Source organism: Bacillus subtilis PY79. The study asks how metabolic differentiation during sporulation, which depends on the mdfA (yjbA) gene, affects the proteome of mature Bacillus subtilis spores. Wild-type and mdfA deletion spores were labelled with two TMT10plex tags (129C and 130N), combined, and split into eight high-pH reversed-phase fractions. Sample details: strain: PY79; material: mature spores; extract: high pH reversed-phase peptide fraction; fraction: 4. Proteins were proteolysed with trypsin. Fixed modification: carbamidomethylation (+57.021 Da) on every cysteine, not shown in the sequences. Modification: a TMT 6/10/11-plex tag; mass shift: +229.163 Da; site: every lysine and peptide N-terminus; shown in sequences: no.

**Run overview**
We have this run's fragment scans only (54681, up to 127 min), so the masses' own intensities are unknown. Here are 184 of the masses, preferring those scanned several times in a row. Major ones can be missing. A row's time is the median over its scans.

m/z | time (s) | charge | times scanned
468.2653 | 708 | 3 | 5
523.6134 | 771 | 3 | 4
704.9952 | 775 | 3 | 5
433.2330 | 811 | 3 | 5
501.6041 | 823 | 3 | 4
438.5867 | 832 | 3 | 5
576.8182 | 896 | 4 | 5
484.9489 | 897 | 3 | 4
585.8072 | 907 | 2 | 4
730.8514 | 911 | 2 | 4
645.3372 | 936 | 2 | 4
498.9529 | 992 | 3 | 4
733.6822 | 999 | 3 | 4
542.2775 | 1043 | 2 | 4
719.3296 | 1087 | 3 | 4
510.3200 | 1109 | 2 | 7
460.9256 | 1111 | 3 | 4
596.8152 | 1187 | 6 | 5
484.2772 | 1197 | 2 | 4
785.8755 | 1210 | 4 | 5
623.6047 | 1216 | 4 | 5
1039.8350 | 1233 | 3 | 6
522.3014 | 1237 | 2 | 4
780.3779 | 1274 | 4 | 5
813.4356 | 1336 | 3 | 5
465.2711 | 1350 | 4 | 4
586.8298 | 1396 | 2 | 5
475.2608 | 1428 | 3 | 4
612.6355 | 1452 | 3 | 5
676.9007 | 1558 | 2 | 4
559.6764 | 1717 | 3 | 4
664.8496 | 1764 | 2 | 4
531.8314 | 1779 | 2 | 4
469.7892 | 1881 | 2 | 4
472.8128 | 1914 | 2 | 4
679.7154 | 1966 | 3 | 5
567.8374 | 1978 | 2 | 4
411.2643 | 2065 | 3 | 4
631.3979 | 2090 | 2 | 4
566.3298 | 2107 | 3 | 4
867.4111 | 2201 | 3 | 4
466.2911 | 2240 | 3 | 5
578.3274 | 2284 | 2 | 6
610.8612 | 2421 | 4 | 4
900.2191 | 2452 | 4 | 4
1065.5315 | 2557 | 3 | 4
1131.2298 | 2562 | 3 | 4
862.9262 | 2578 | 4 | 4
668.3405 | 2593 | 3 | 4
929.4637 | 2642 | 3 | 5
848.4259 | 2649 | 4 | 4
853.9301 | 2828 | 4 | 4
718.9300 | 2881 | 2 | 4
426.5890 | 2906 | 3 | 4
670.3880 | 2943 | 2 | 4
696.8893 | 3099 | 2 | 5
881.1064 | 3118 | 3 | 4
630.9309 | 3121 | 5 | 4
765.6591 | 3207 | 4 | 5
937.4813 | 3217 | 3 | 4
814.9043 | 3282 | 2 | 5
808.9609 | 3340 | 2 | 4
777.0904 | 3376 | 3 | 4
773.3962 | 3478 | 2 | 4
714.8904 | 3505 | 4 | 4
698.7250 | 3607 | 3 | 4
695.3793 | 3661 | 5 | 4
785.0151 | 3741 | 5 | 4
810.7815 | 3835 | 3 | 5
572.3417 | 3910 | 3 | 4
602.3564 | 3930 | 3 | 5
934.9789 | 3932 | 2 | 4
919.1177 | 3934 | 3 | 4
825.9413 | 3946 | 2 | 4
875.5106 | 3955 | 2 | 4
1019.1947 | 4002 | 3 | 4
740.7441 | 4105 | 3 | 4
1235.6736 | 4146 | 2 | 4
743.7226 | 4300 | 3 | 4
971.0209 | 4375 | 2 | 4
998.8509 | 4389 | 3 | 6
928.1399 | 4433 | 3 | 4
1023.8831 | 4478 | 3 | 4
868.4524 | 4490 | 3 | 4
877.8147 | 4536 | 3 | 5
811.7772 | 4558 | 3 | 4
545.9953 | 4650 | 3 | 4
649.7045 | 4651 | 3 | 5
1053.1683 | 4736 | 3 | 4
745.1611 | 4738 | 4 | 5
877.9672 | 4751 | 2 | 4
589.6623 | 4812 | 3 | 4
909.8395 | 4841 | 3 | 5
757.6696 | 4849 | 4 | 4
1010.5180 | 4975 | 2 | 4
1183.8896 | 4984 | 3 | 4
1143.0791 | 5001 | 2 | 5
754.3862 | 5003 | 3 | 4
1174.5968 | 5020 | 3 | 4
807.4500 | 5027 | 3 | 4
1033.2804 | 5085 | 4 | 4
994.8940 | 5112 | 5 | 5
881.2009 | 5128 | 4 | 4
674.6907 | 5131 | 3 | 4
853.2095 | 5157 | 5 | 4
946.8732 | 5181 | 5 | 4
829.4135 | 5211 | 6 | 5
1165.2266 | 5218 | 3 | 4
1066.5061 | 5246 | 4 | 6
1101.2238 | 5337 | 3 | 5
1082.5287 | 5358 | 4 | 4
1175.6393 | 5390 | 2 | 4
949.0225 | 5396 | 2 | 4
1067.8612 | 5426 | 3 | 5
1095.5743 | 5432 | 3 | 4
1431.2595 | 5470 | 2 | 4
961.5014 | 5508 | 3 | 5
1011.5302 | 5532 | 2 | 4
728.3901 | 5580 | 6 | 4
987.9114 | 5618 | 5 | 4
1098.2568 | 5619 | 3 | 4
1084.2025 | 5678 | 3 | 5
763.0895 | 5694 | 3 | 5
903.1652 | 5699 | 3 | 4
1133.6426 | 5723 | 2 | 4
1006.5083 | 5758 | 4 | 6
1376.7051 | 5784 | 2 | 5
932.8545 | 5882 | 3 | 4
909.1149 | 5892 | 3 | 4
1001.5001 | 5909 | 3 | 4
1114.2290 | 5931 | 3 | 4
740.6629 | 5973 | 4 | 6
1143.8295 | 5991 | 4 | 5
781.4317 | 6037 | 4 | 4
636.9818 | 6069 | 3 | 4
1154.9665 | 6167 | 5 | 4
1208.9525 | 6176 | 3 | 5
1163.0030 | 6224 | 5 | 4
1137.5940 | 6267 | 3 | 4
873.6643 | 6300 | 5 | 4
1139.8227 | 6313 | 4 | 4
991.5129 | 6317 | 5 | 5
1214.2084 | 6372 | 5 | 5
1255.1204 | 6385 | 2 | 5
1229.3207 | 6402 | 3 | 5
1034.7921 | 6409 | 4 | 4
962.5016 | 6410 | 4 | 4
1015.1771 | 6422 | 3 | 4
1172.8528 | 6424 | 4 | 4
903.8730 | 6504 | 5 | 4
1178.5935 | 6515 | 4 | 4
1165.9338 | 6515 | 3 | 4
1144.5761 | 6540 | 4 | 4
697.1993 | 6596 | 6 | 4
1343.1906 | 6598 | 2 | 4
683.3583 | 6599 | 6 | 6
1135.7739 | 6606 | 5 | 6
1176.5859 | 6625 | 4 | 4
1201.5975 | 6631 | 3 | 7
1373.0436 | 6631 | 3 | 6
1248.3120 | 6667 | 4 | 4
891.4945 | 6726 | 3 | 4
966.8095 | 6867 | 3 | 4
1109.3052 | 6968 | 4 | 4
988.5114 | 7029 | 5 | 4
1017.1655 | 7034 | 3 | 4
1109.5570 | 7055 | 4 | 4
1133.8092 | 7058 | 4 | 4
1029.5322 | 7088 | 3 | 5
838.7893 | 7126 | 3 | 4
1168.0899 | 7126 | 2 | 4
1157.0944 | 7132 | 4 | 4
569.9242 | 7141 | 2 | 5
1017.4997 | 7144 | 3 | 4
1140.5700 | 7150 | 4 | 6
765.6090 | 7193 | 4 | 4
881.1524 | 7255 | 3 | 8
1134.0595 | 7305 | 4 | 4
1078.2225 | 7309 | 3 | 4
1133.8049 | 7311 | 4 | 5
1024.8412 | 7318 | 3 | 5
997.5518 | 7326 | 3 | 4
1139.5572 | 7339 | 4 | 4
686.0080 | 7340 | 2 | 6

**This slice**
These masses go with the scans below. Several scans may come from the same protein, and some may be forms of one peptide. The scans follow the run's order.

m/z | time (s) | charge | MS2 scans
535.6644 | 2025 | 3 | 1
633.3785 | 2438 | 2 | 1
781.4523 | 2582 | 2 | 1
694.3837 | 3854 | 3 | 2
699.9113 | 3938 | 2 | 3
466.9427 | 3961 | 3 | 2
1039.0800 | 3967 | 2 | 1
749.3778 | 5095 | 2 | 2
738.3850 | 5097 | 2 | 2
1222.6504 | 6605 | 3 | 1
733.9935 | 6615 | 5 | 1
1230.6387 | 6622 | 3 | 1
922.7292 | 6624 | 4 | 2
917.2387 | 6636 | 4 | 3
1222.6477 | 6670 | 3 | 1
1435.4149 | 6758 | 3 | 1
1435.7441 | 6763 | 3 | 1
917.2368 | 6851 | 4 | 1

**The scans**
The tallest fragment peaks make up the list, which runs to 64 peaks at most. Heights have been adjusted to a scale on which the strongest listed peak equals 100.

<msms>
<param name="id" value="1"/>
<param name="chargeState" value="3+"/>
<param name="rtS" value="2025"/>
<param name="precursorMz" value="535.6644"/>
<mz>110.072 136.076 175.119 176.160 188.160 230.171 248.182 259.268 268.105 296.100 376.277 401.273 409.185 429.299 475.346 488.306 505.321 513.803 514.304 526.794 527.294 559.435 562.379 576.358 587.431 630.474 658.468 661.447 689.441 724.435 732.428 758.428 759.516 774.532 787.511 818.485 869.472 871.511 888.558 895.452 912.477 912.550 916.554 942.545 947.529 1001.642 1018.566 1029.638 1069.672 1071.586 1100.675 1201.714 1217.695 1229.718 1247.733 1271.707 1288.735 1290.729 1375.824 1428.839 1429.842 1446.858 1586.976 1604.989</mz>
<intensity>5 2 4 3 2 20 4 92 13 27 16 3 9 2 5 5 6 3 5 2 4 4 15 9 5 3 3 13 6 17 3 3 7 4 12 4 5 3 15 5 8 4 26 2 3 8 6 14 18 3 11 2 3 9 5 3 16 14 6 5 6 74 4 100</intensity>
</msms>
Ranking:
1) KAEELAEK: 99%
Protein: Cysteine synthase (cysK, P37887)
What each peak is: {"376.277": "y1", "505.321": "y2", "576.358": "y3", "689.441": "y4", "818.485": "y5", "947.529": "y6", "1018.566": "y7", "587.431": "b1", "658.468": "b2", "787.511": "b3", "916.554": "b4", "1029.638": "b5", "1100.675": "b6", "1229.718": "b7", "559.435": "a1", "630.474": "a2", "759.516": "a3", "888.558": "a4", "1001.642": "a5", "1604.989": "prec", "230.171": "whole tag"}

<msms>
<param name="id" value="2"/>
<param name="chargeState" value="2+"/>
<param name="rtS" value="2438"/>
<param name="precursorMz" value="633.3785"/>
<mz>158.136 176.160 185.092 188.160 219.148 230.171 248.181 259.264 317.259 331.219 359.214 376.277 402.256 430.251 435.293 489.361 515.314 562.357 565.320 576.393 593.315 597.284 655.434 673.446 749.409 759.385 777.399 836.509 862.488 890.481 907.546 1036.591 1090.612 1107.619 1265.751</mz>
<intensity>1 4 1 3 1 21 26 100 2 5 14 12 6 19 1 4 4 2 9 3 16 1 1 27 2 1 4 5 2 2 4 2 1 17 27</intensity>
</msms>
Ranking:
1) EAYPSIK: 99%
Protein: Cysteine synthase (cysK, P37887)
What each peak is: {"376.277": "y1", "489.361": "y2", "576.393": "y3", "673.446": "y4", "836.509": "y5", "907.546": "y6", "359.214": "b1", "430.251": "b2", "593.315": "b3", "777.399": "b5", "890.481": "b6", "655.434": "y4-H2O", "759.385": "b5-H2O", "331.219": "a1", "402.256": "a2", "565.320": "a3", "749.409": "a5", "862.488": "a6", "1265.751": "prec", "230.171": "whole tag"}

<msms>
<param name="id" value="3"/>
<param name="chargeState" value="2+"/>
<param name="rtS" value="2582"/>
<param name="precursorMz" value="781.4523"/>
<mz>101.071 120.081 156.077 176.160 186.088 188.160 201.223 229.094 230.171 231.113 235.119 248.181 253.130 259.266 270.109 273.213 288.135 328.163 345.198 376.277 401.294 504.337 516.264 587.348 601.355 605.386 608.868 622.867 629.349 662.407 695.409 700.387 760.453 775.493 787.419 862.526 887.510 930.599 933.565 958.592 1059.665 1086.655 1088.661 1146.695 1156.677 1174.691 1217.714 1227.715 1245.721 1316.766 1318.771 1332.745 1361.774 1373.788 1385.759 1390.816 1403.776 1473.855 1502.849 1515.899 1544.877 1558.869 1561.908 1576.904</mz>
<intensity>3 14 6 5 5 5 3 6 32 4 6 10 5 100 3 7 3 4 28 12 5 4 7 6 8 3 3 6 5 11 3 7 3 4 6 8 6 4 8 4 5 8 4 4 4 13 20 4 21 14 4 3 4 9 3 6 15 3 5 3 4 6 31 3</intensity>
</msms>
Ranking:
1) N(deam)GNIASLGTQK: 99%
Protein: Gluconate permease (gntP, P12012)
What each peak is: {"376.277": "y1", "504.337": "y2", "605.386": "y3", "662.407": "y4", "775.493": "y5", "862.526": "y6", "933.565": "y7", "1217.714": "y10", "345.198": "b1", "516.264": "b3", "629.349": "b4", "700.387": "b5", "787.419": "b6", "601.355": "a4", "1561.908": "prec", "101.071": "immonium Q", "230.171": "whole tag"}

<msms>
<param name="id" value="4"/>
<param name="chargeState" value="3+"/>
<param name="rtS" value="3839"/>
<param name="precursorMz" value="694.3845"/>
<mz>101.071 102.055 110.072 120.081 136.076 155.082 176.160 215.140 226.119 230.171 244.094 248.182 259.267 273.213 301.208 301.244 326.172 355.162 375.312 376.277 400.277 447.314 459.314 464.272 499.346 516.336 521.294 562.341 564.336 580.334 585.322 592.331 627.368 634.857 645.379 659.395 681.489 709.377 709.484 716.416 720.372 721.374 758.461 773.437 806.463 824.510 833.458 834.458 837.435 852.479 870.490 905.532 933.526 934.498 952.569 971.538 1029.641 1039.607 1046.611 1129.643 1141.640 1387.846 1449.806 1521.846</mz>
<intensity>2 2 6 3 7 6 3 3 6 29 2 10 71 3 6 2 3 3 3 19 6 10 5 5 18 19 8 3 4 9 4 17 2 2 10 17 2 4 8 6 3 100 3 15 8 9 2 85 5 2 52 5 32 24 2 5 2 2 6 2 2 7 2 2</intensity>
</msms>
Ranking:
1) AYGAELVLTPGAEGM(ox)K: 99%
Protein: Cysteine synthase (cysK, P37887)
What each peak is: {"376.277": "y1", "580.334": "y3", "709.377": "y4", "837.435": "y6", "934.498": "y7", "301.208": "b1", "464.272": "b2", "521.294": "b3", "592.331": "b4", "721.374": "b5", "834.458": "b6", "933.526": "b7", "1046.611": "b8", "459.314": "y2-CH4SO", "516.336": "y3-CH4SO", "645.379": "y4-CH4SO", "716.416": "y5-CH4SO", "773.437": "y6-CH4SO", "870.490": "y7-CH4SO", "971.538": "y8-CH4SO", "1129.643": "b9-H2O", "273.213": "a1", "564.336": "a4", "806.463": "a6", "905.532": "a7", "155.082": "int. PG", "215.140": "int. LT", "226.119": "int. PGA", "355.162": "int. PGAE", "102.055": "immonium E", "136.076": "immonium Y", "230.171": "whole tag"}

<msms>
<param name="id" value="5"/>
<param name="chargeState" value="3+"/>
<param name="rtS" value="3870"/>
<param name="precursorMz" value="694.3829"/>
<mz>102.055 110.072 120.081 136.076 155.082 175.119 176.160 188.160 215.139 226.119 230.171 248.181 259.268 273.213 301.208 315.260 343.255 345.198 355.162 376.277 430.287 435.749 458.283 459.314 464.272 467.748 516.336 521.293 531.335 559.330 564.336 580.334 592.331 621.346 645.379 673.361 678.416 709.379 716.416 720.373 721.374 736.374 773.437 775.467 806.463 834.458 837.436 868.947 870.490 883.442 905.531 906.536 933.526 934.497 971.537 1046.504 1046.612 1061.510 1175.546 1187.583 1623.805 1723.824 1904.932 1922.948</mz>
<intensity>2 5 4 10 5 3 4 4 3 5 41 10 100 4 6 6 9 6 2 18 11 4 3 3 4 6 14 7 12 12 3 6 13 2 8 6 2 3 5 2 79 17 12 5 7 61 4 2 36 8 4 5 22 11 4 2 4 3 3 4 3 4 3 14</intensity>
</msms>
The same precursor as scan 4. Shared peaks include scan 4's b6, b7, b8, y1, y3, y4, y6 and y7.
Ranking:
1) AYGAELVLTPGAEGM(ox)K: 99%
Protein: Cysteine synthase (cysK, P37887)
What each peak is: {"376.277": "y1", "580.334": "y3", "709.379": "y4", "837.436": "y6", "934.497": "y7", "467.748": "y7 2+", "301.208": "b1", "464.272": "b2", "521.293": "b3", "592.331": "b4", "721.374": "b5", "834.458": "b6", "933.526": "b7", "1046.612": "b8", "459.314": "y2-CH4SO", "516.336": "y3-CH4SO", "645.379": "y4-CH4SO", "716.416": "y5-CH4SO", "773.437": "y6-CH4SO", "870.490": "y7-CH4SO", "435.749": "y7-CH4SO 2+", "971.537": "y8-CH4SO", "273.213": "a1", "564.336": "a4", "806.463": "a6", "905.531": "a7", "226.119": "int. PGA", "355.162": "int. PGAE", "102.055": "immonium E", "136.076": "immonium Y", "230.171": "whole tag"}

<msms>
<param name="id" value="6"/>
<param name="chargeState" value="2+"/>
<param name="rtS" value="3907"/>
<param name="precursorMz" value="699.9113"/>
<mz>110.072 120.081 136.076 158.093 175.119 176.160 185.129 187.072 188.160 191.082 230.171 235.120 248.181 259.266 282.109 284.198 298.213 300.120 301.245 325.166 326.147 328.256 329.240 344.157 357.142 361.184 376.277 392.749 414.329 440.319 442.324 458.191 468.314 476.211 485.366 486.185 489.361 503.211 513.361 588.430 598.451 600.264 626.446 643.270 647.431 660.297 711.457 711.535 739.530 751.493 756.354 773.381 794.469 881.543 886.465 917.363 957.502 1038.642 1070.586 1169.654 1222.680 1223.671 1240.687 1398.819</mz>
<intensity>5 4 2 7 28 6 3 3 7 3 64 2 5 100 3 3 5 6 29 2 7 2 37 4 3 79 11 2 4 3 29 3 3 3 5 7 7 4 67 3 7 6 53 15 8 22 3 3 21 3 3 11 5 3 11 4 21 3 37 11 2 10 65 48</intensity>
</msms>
Ranking:
1) VLAIIPSN(deam)GER: 99%
Protein: Cysteine synthase (cysK, P37887)
What each peak is: {"175.119": "y1", "361.184": "y3", "476.211": "y4", "660.297": "y6", "773.381": "y7", "886.465": "y8", "957.502": "y9", "1070.586": "y10", "329.240": "b1", "442.324": "b2", "513.361": "b3", "626.446": "b4", "739.530": "b5", "1038.642": "b8", "158.093": "y1-NH3", "344.157": "y3-NH3", "643.270": "y6-NH3", "756.354": "y7-NH3", "301.245": "a1", "414.329": "a2", "485.366": "a3", "598.451": "a4", "711.535": "a5", "1398.819": "prec", "185.129": "int. LA", "187.072": "int. GE", "282.109": "int. PSN(deam)-H2O", "298.213": "int. LAI", "300.120": "int. PSN(deam)", "357.142": "int. PSN(deam)G", "486.185": "int. PSN(deam)GE", "230.171": "whole tag"}

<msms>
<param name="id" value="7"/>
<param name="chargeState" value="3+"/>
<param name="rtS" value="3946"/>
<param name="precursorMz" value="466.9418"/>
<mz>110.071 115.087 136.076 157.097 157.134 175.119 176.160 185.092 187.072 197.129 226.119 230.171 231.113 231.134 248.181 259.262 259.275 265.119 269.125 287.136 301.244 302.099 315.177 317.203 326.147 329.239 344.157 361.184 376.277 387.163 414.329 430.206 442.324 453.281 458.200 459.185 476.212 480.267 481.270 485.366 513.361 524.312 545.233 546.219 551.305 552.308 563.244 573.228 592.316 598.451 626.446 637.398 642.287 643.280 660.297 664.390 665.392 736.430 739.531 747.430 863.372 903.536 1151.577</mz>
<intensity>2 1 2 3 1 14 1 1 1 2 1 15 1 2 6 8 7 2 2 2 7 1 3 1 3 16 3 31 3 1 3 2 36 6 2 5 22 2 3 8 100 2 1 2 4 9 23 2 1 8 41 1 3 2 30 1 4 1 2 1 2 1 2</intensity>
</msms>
Same neutral mass as scan 6, in a different charge state. Shared peaks include that scan's b2, b3, b4, b5, y1, y3, y4 and y6.
Ranking:
1) VLAIIPSN(deam)GER: 99%
Protein: Cysteine synthase (cysK, P37887)
What each peak is: {"175.119": "y1", "361.184": "y3", "476.212": "y4", "563.244": "y5", "660.297": "y6", "329.239": "b1", "442.324": "b2", "513.361": "b3", "626.446": "b4", "739.531": "b5", "287.136": "y2-NH3", "344.157": "y3-NH3", "458.200": "y4-H2O", "459.185": "y4-NH3", "545.233": "y5-H2O", "546.219": "y5-NH3", "642.287": "y6-H2O", "301.244": "a1", "414.329": "a2", "485.366": "a3", "598.451": "a4", "157.097": "int. PS-CO", "185.092": "int. PS", "187.072": "int. GE", "302.099": "int. N(deam)GE", "230.171": "whole tag"}

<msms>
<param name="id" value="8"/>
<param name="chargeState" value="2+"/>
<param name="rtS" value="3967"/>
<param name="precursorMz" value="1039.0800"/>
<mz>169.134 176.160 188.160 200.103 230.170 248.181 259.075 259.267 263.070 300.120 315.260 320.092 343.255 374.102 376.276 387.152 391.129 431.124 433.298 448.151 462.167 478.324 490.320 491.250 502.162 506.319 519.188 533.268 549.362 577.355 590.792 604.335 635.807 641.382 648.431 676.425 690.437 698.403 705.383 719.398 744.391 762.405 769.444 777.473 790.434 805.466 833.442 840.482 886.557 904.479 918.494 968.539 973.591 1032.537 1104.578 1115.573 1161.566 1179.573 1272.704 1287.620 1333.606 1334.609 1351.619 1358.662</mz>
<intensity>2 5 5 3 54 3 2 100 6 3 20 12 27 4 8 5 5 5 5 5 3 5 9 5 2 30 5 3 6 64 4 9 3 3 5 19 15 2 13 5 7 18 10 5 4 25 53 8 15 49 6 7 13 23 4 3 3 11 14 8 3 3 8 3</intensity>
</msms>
Ranking:
1) IYAVEPSDSPVLSGGK: 99%
Protein: Cysteine synthase (cysK, P37887)
What each peak is: {"376.276": "y1", "433.298": "y2", "490.320": "y3", "690.437": "y5", "886.557": "y7", "973.591": "y8", "1272.704": "y11", "343.255": "b1", "506.319": "b2", "577.355": "b3", "676.425": "b4", "805.466": "b5", "1104.578": "b8", "315.260": "a1", "478.324": "a2", "549.362": "a3", "648.431": "a4", "777.473": "a5", "300.120": "int. PSD", "387.152": "int. PSDS", "230.170": "whole tag"}

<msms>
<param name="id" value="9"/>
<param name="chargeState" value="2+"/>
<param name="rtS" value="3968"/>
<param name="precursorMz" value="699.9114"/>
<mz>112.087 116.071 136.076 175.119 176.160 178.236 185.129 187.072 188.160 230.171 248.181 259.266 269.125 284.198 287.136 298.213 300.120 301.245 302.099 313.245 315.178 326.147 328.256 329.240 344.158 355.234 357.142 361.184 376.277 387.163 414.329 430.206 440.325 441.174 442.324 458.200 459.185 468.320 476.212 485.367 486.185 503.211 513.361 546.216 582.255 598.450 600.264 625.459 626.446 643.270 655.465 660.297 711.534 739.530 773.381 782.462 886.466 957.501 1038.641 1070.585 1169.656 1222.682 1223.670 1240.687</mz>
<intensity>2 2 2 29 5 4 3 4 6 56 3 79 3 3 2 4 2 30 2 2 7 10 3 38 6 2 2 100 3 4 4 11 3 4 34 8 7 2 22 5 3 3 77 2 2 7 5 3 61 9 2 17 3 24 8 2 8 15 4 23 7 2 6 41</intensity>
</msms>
The same precursor as scan 6. Shared peaks include that scan's y1, y3, y4, y6, y7, y8, y9 and y10.
Ranking:
1) VLAIIPSN(deam)GER: 99%
Protein: Cysteine synthase (cysK, P37887)
What each peak is: {"175.119": "y1", "361.184": "y3", "476.212": "y4", "660.297": "y6", "773.381": "y7", "886.466": "y8", "957.501": "y9", "1070.585": "y10", "329.240": "b1", "442.324": "b2", "513.361": "b3", "626.446": "b4", "739.530": "b5", "1038.641": "b8", "287.136": "y2-NH3", "344.158": "y3-NH3", "458.200": "y4-H2O", "459.185": "y4-NH3", "546.216": "y5-NH3", "643.270": "y6-NH3", "301.245": "a1", "414.329": "a2", "485.367": "a3", "598.450": "a4", "711.534": "a5", "185.129": "int. LA", "187.072": "int. GE", "298.213": "int. LAI", "300.120": "int. PSN(deam)", "302.099": "int. N(deam)GE", "357.142": "int. PSN(deam)G", "486.185": "int. PSN(deam)GE", "112.087": "immonium R-NH3", "230.171": "whole tag"}

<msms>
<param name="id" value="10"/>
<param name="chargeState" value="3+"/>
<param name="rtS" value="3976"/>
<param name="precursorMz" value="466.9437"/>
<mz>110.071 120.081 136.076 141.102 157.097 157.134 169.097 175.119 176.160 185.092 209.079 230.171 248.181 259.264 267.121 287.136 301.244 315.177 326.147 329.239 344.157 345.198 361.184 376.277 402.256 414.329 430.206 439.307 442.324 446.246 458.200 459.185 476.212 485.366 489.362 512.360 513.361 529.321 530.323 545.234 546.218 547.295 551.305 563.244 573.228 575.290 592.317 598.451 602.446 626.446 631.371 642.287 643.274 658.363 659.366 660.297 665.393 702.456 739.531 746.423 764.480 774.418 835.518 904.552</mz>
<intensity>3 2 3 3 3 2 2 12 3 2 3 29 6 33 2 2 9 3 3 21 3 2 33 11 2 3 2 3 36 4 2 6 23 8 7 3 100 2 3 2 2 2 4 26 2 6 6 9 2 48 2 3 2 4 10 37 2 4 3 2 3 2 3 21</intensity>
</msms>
Same neutral mass as scan 9, in a different charge state and at about the same time. Recurring here: scan 9's b2, b3, b4, b5, y1, y3, y4 and y6.
Ranking:
1) VLAIIPSN(deam)GER: 99%
Protein: Cysteine synthase (cysK, P37887)
What each peak is: {"175.119": "y1", "361.184": "y3", "476.212": "y4", "563.244": "y5", "660.297": "y6", "329.239": "b1", "442.324": "b2", "513.361": "b3", "626.446": "b4", "739.531": "b5", "287.136": "y2-NH3", "344.157": "y3-NH3", "458.200": "y4-H2O", "459.185": "y4-NH3", "545.234": "y5-H2O", "546.218": "y5-NH3", "642.287": "y6-H2O", "643.274": "y6-NH3", "301.244": "a1", "414.329": "a2", "485.366": "a3", "598.451": "a4", "157.097": "int. PS-CO", "185.092": "int. PS", "230.171": "whole tag"}

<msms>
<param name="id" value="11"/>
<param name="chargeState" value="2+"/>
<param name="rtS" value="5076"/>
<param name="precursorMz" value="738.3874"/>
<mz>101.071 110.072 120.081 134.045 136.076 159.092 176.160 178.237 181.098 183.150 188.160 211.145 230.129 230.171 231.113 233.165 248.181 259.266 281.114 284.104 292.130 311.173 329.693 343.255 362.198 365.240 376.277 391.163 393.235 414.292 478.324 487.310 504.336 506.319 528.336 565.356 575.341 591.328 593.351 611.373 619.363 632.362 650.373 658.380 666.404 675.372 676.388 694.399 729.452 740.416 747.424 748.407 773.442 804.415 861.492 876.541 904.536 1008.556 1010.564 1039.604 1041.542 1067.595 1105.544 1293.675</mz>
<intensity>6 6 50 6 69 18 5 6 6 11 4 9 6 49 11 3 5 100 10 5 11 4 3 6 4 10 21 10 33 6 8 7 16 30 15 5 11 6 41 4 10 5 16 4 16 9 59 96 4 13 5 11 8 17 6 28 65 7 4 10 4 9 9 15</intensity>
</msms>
Ranking:
1) YLSTPLYQFD: 99%
Protein: Cysteine synthase (cysK, P37887)
What each peak is: {"134.045": "y1", "281.114": "y2", "393.235": "b1", "506.319": "b2", "593.351": "b3", "694.399": "b4", "904.536": "b6", "1067.595": "b7", "391.163": "y3-H2O", "575.341": "b3-H2O", "676.388": "b4-H2O", "773.442": "b5-H2O", "365.240": "a1", "478.324": "a2", "565.356": "a3", "666.404": "a4", "876.541": "a6", "1039.604": "a7", "183.150": "int. PL-CO", "211.145": "int. PL", "292.130": "int. YQ", "101.071": "immonium Q", "120.081": "immonium F", "136.076": "immonium Y", "230.171": "whole tag"}

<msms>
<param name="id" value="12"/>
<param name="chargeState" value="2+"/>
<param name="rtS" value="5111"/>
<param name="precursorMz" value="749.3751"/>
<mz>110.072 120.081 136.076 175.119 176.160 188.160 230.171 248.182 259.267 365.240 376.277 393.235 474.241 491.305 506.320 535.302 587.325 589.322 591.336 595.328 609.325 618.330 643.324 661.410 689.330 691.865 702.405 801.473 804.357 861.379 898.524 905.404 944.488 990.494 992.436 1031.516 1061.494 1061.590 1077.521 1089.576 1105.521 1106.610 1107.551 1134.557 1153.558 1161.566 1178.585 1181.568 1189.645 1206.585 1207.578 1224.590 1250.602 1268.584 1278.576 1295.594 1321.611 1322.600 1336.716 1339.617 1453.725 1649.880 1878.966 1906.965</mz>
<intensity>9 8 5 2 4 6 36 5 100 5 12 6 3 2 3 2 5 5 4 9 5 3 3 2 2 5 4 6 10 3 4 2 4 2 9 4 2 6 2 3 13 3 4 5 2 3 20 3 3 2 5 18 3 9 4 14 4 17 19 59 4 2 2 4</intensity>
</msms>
Ranking:
1) YLSTPLYQFD plus a sodium ion in place of a proton (+21.982 Da), site not determined: 35%
Protein: Cysteine synthase (cysK, P37887), if the peptide is right
What each peak is: {"804.357": "y6", "905.404": "y7", "992.436": "y8", "1105.521": "y9", "393.235": "b1", "506.320": "b2", "365.240": "a1", "120.081": "immonium F", "136.076": "immonium Y", "230.171": "whole tag"}

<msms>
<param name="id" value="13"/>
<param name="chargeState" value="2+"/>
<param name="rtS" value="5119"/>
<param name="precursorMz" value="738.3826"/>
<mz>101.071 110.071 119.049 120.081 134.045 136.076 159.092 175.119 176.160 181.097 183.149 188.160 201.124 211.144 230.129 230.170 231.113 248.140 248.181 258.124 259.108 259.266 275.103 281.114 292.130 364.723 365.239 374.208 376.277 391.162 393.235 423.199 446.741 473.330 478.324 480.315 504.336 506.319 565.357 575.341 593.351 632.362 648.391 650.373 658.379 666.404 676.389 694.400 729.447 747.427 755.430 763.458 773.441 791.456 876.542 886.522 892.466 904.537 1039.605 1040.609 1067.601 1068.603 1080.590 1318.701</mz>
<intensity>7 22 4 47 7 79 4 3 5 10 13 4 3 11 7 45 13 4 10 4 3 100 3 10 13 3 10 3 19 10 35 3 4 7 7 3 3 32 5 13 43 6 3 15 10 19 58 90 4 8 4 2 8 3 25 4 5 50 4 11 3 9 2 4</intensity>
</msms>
Same precursor as scan 11. Recurring here: that scan's b1, b2, b3, b4, b6, b7, y1 and y2.
Ranking:
1) YLSTPLYQFD: 99%
Protein: Cysteine synthase (cysK, P37887)
What each peak is: {"134.045": "y1", "281.114": "y2", "393.235": "b1", "506.319": "b2", "593.351": "b3", "694.400": "b4", "791.456": "b5", "904.537": "b6", "1067.601": "b7", "391.162": "y3-H2O", "575.341": "b3-H2O", "676.389": "b4-H2O", "773.441": "b5-H2O", "886.522": "b6-H2O", "365.239": "a1", "478.324": "a2", "565.357": "a3", "666.404": "a4", "763.458": "a5", "876.542": "a6", "1039.605": "a7", "183.149": "int. PL-CO", "201.124": "int. LS", "211.144": "int. PL", "292.130": "int. YQ", "374.208": "int. PLY", "101.071": "immonium Q", "120.081": "immonium F", "136.076": "immonium Y", "230.170": "whole tag"}

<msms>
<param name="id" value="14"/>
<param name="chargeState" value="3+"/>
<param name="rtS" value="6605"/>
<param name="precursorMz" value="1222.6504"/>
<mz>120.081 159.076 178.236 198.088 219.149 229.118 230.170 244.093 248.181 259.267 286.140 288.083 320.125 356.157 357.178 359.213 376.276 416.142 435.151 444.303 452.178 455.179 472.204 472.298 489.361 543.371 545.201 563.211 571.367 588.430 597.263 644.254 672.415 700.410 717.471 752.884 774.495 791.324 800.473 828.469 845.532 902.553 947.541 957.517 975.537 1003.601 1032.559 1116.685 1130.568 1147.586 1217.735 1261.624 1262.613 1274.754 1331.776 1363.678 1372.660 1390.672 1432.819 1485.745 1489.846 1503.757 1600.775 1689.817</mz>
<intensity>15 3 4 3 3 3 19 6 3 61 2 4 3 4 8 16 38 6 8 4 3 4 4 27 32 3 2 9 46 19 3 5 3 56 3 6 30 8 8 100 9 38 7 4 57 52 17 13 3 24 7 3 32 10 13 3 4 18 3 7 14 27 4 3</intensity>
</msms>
Ranking:
1) EIVEQFGDDQLDAFVAGIGTGGTITGAGEVLK: 99%
Protein: Cysteine synthase (cysK, P37887)
What each peak is: {"376.276": "y1", "489.361": "y2", "588.430": "y3", "717.471": "y4", "774.495": "y5", "845.532": "y6", "902.553": "y7", "1003.601": "y8", "1116.685": "y9", "1217.735": "y10", "1274.754": "y11", "1331.776": "y12", "1432.819": "y13", "1489.846": "y14", "359.213": "b1", "472.298": "b2", "571.367": "b3", "700.410": "b4", "828.469": "b5", "975.537": "b6", "1032.559": "b7", "1147.586": "b8", "1262.613": "b9", "1390.672": "b10", "1503.757": "b11", "1689.817": "b13", "1130.568": "b8-NH3", "1372.660": "b10-H2O", "1485.745": "b11-H2O", "1600.775": "b12-H2O", "444.303": "a2", "543.371": "a3", "672.415": "a4", "800.473": "a5", "947.541": "a6", "159.076": "int. GT", "229.118": "int. VE", "244.093": "int. DQ", "286.140": "int. GEV", "288.083": "int. GDD", "320.125": "int. FGD", "357.178": "int. VEQ", "416.142": "int. GDDQ", "435.151": "int. FGDD", "472.204": "int. DDQL", "120.081": "immonium F", "230.170": "whole tag"}

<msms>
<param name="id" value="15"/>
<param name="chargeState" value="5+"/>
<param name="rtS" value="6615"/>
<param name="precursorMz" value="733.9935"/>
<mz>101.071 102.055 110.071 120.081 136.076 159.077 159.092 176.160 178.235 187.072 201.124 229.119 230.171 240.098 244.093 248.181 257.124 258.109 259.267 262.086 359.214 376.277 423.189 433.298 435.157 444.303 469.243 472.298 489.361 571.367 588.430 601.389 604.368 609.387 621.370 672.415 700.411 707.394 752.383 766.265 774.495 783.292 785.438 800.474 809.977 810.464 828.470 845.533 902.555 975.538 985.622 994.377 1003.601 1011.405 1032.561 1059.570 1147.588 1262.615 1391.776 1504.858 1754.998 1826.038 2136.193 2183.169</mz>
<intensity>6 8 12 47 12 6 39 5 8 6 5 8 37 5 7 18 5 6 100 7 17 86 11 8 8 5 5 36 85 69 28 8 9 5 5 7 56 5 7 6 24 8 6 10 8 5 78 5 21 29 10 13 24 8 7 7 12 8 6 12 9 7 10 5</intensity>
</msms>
Same neutral mass as scan 14, in a different charge state and at about the same time. The peaks in common include that scan's b9, y1, y2, y3, y5, y6, y7 and y8.
Ranking:
1) EIVEQFGDDQLDAFVAGIGTGGTITGAGEVLK: 99%
Protein: Cysteine synthase (cysK, P37887)
What each peak is: {"376.277": "y1", "489.361": "y2", "588.430": "y3", "774.495": "y5", "845.533": "y6", "902.555": "y7", "1003.601": "y8", "359.214": "b1", "472.298": "b2", "571.367": "b3", "700.411": "b4", "828.470": "b5", "975.538": "b6", "1032.561": "b7", "1147.588": "b8", "1262.615": "b9", "810.464": "b5-H2O", "444.303": "a2", "672.415": "a4", "800.474": "a5", "159.077": "int. GT", "187.072": "int. DA", "201.124": "int. VE-CO", "229.119": "int. VE", "240.098": "int. EQ-H2O", "244.093": "int. DQ", "258.109": "int. EQ", "101.071": "immonium Q", "102.055": "immonium E", "120.081": "immonium F", "230.171": "whole tag"}

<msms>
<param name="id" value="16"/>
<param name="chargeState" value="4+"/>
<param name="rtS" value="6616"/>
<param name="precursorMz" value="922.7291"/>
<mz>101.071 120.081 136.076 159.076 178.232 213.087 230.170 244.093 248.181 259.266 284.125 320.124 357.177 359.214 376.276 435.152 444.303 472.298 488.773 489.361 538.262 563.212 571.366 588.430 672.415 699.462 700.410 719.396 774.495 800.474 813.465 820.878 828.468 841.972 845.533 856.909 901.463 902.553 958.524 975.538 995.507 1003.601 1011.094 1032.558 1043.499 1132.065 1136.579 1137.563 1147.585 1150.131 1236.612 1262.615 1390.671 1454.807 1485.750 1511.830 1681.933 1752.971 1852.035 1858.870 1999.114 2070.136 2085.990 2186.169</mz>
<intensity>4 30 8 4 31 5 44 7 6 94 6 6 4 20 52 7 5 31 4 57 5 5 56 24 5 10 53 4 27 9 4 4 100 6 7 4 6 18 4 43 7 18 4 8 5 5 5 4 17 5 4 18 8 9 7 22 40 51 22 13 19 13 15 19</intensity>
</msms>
Ranking: unidentified

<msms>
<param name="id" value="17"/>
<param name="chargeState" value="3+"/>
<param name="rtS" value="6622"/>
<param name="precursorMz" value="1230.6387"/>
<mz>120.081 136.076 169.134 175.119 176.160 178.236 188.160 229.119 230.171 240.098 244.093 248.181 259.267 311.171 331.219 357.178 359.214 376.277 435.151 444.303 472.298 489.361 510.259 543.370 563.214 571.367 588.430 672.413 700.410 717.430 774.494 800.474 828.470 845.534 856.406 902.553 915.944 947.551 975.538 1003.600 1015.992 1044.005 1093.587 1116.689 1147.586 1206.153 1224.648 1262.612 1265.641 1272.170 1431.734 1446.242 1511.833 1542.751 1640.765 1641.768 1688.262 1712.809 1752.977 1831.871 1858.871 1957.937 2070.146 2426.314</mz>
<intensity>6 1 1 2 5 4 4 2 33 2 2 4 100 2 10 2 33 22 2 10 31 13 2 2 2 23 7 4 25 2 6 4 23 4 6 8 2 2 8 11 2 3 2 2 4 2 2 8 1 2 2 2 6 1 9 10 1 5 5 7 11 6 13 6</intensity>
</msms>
Relative to scan 15, this peptide measures about 23.96 Da heavier. The peaks in common include that scan's b9, y1, y2, y3, y5, y6, y7 and y8.
Ranking:
1) EIVEQFGDDQLDAFVAGIGTGGTITGAGEVLK plus an aluminium ion in place of three protons (+23.958 Da), site not determined: 90%
Protein: Cysteine synthase (cysK, P37887)
What each peak is: {"376.277": "y1", "489.361": "y2", "588.430": "y3", "774.494": "y5", "845.534": "y6", "902.553": "y7", "1003.600": "y8", "1116.689": "y9", "1272.170": "y24 2+", "1431.734": "y27 2+", "359.214": "b1", "472.298": "b2", "571.367": "b3", "700.410": "b4", "828.470": "b5", "975.538": "b6", "1147.586": "b8", "1262.612": "b9", "331.219": "a1", "444.303": "a2", "543.370": "a3", "672.413": "a4", "800.474": "a5", "229.119": "int. VE", "244.093": "int. DQ", "357.178": "int. VEQ", "435.151": "int. FGDD", "120.081": "immonium F", "230.171": "whole tag"}

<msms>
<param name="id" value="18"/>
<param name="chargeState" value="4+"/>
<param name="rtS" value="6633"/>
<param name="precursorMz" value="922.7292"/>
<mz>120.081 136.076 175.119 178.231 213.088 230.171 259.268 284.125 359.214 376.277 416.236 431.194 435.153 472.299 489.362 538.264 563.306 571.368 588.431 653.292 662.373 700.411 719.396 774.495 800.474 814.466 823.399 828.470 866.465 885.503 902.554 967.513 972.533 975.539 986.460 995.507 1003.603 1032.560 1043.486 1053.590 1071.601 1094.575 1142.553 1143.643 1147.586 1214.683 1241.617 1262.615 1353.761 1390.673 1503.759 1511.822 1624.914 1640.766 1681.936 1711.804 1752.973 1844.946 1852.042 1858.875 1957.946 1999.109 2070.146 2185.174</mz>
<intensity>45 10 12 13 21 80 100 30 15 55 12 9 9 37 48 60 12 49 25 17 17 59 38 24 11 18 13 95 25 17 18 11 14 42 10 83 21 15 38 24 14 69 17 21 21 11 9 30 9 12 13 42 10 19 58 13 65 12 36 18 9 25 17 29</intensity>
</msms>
Ranking: unknown

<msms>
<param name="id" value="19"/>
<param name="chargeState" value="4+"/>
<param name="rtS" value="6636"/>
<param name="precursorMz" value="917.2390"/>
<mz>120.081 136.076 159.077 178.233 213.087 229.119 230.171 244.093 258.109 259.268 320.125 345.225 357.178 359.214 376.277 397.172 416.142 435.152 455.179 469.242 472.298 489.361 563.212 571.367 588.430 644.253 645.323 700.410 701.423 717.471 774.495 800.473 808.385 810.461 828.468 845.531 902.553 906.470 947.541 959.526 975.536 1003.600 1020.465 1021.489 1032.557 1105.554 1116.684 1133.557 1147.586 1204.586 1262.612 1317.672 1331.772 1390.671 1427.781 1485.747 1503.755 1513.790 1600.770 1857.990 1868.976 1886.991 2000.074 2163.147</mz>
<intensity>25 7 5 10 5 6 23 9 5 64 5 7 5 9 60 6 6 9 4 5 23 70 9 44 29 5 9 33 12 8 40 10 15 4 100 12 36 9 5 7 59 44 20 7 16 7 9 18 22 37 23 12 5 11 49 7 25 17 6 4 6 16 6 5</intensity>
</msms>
The same neutral mass as scan 14, at another charge. Shared peaks include scan 14's y3, y4, y5, y6, y7, y8, y9 and y12.
Ranking:
1) EIVEQFGDDQLDAFVAGIGTGGTITGAGEVLK: 99%
Protein: Cysteine synthase (cysK, P37887)
What each peak is: {"376.277": "y1", "489.361": "y2", "588.430": "y3", "717.471": "y4", "774.495": "y5", "845.531": "y6", "902.553": "y7", "1003.600": "y8", "1116.684": "y9", "1331.772": "y12", "359.214": "b1", "472.298": "b2", "571.367": "b3", "700.410": "b4", "828.468": "b5", "975.536": "b6", "1032.557": "b7", "1147.586": "b8", "1262.612": "b9", "1390.671": "b10", "1503.755": "b11", "810.461": "b5-H2O", "1485.747": "b11-H2O", "1600.770": "b12-H2O", "800.473": "a5", "947.541": "a6", "159.077": "int. GT", "229.119": "int. VE", "244.093": "int. DQ", "258.109": "int. EQ", "320.125": "int. FGD", "357.178": "int. VEQ", "416.142": "int. GDDQ", "435.152": "int. FGDD", "120.081": "immonium F", "230.171": "whole tag"}

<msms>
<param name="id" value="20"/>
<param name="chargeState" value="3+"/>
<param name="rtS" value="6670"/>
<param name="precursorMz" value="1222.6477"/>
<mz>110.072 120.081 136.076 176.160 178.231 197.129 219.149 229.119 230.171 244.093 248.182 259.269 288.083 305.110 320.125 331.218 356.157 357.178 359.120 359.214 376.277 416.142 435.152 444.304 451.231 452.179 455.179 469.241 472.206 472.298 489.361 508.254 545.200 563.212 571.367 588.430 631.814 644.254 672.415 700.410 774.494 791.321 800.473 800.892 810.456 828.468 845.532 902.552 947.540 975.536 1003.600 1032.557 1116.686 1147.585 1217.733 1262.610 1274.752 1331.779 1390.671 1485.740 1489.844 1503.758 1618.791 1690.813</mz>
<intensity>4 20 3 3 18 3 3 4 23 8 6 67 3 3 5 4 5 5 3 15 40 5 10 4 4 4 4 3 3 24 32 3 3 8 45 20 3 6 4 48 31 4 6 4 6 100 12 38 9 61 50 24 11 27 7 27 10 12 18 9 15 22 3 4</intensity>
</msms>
Same neutral mass as scan 19, in a different charge state. The peaks in common include scan 19's y2, y3, y5, y6, y7, y8, y9 and y12.
Ranking:
1) EIVEQFGDDQLDAFVAGIGTGGTITGAGEVLK: 99%
Protein: Cysteine synthase (cysK, P37887)
What each peak is: {"376.277": "y1", "489.361": "y2", "588.430": "y3", "774.494": "y5", "845.532": "y6", "902.552": "y7", "1003.600": "y8", "1116.686": "y9", "1217.733": "y10", "1274.752": "y11", "1331.779": "y12", "1489.844": "y14", "359.214": "b1", "472.298": "b2", "571.367": "b3", "700.410": "b4", "828.468": "b5", "975.536": "b6", "1032.557": "b7", "1147.585": "b8", "1262.610": "b9", "1390.671": "b10", "1503.758": "b11", "1618.791": "b12", "810.456": "b5-H2O", "1485.740": "b11-H2O", "331.218": "a1", "444.304": "a2", "672.415": "a4", "800.473": "a5", "947.540": "a6", "229.119": "int. VE", "244.093": "int. DQ", "288.083": "int. GDD", "320.125": "int. FGD", "357.178": "int. VEQ", "359.120": "int. DDQ", "416.142": "int. GDDQ", "435.152": "int. FGDD", "472.206": "int. DDQL", "120.081": "immonium F", "230.171": "whole tag"}

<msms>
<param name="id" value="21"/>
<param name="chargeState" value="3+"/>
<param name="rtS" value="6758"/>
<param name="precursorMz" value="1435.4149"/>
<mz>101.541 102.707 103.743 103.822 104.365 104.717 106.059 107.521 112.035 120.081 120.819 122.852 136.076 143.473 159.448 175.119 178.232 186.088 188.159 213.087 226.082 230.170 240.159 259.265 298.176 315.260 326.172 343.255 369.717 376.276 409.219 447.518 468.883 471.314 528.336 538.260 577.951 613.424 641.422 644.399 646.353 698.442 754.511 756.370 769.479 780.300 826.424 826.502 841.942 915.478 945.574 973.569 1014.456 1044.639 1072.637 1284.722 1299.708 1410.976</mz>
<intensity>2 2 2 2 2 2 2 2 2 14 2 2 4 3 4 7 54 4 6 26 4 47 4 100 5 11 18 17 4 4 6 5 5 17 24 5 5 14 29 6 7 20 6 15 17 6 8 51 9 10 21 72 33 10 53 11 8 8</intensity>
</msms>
Ranking:
1) IQGIGAGFVPDILNTEVYDEIFPVKN(deam)EEAFEYAR isolated at M+1: 90%
Protein: Cysteine synthase (cysK, P37887)
What each peak is: {"175.119": "y1", "409.219": "y3", "538.260": "y4", "756.370": "y6", "1014.456": "y8", "841.942": "y12 2+", "915.478": "y13 2+", "343.255": "b1", "471.314": "b2", "528.336": "b3", "641.422": "b4", "698.442": "b5", "769.479": "b6", "826.502": "b7", "973.569": "b8", "1072.637": "b9", "1284.722": "b11", "315.260": "a1", "613.424": "a4", "945.574": "a8", "1044.639": "a9", "186.088": "int. QG", "213.087": "int. PD", "326.172": "int. PDI", "120.081": "immonium F", "136.076": "immonium Y", "230.170": "whole tag"}

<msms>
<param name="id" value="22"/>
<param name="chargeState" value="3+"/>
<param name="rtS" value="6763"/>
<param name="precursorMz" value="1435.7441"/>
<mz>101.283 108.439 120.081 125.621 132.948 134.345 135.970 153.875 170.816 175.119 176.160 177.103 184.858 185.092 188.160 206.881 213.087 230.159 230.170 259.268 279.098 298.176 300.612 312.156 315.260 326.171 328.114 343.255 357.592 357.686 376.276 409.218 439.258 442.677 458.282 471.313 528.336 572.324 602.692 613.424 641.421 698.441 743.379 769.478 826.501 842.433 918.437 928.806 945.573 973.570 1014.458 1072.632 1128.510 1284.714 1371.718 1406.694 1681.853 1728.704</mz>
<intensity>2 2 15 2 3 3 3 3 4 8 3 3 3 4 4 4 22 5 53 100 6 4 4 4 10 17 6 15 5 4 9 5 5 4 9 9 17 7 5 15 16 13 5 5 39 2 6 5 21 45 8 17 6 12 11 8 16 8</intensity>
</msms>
Ranking:
1) IQGIGAGFVPDILN(deam)TEVYDEIFPVKNEEAFEYAR isolated at M+2: 60%
2) IQGIGAGFVPDILNTEVYDEIFPVKNEEAFEYAR isolated at M+3: 25%
Protein: Cysteine synthase (cysK, P37887)
What each peak is (first sequence): {"175.119": "y1", "409.218": "y3", "1014.458": "y8", "1128.510": "y9", "743.379": "y10 2+", "343.255": "b1", "471.313": "b2", "528.336": "b3", "641.421": "b4", "698.441": "b5", "769.478": "b6", "826.501": "b7", "973.570": "b8", "1072.632": "b9", "1284.714": "b11", "315.260": "a1", "613.424": "a4", "945.573": "a8", "185.092": "int. PD-CO", "213.087": "int. PD", "279.098": "int. YD", "312.156": "int. VPD", "326.171": "int. PDI", "439.258": "int. PDIL", "120.081": "immonium F", "230.170": "whole tag"}

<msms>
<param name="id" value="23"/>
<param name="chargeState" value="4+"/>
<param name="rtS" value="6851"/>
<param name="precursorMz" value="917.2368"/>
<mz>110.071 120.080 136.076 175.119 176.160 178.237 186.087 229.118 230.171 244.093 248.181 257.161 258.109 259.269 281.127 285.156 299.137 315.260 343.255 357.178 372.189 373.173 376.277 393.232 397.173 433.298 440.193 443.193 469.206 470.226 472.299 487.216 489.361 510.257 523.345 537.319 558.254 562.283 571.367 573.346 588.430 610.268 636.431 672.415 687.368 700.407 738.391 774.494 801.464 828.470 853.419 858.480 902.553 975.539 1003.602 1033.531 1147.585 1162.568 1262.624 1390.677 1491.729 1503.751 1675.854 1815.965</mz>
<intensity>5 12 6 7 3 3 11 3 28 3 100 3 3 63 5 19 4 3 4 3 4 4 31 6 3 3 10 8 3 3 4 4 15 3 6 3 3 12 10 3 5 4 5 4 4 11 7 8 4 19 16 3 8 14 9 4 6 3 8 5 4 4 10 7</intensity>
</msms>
The same neutral mass as scan 20, in a different charge state, but 3 min later. Recurring here: that scan's b10, b11, y1, y2, y3, y5, y7 and y8.
Ranking:
1) EIVEQFGDDQLDAFVAGIGTGGTITGAGEVLK: 90%
Protein: Cysteine synthase (cysK, P37887)
What each peak is: {"376.277": "y1", "489.361": "y2", "588.430": "y3", "774.494": "y5", "902.553": "y7", "1003.602": "y8", "472.299": "b2", "571.367": "b3", "700.407": "b4", "828.470": "b5", "975.539": "b6", "1147.585": "b8", "1262.624": "b9", "1390.677": "b10", "1503.751": "b11", "672.415": "a4", "186.087": "int. GAG", "258.109": "int. AGE", "357.178": "int. VEQ", "120.080": "immonium F", "230.171": "whole tag"}

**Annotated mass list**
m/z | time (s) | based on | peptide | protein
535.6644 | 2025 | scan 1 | KAEELAEK | cysK
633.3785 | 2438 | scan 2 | EAYPSIK | cysK
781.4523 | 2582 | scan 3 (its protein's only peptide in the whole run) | N(deam)GNIASLGTQK | gntP (rests on one peptide)
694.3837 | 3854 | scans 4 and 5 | AYGAELVLTPGAEGM(ox)K | cysK
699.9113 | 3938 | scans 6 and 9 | VLAIIPSN(deam)GER | cysK
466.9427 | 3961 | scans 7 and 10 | VLAIIPSN(deam)GER | cysK
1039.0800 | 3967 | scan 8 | IYAVEPSDSPVLSGGK | cysK
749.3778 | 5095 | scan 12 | YLSTPLYQFD and a sodium ion in place of a proton (+21.982 Da), position not fixed by the fragments (only a guess) | cysK, if the peptide is right
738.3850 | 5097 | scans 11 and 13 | YLSTPLYQFD | cysK
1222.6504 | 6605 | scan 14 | EIVEQFGDDQLDAFVAGIGTGGTITGAGEVLK | cysK
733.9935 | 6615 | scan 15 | EIVEQFGDDQLDAFVAGIGTGGTITGAGEVLK | cysK
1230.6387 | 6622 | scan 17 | EIVEQFGDDQLDAFVAGIGTGGTITGAGEVLK, carrying an aluminium ion in place of three protons (+23.958 Da) at an undetermined site | cysK
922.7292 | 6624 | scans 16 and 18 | unassigned | -
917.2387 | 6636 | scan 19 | EIVEQFGDDQLDAFVAGIGTGGTITGAGEVLK | cysK
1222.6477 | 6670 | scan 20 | EIVEQFGDDQLDAFVAGIGTGGTITGAGEVLK | cysK
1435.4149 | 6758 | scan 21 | IQGIGAGFVPDILNTEVYDEIFPVKN(deam)EEAFEYAR isolated at M+1 | cysK
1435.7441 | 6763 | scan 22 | IQGIGAGFVPDILN(deam)TEVYDEIFPVKNEEAFEYAR isolated at M+2 (uncertain) | cysK
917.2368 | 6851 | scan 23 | EIVEQFGDDQLDAFVAGIGTGGTITGAGEVLK | cysK

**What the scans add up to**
- Scans 1, 2, 4, 5, 6, 7, 8, 9, 10, 11, 13, 14, 15, 17, 19, 20, 21, 22 and 23: 8 peptides of Cysteine synthase (cysK, P37887). These scans cover residues 109-124, 129-136, 161-215, 221-254 and 288-308 of its 308 residues. Scan 12 may belong here too.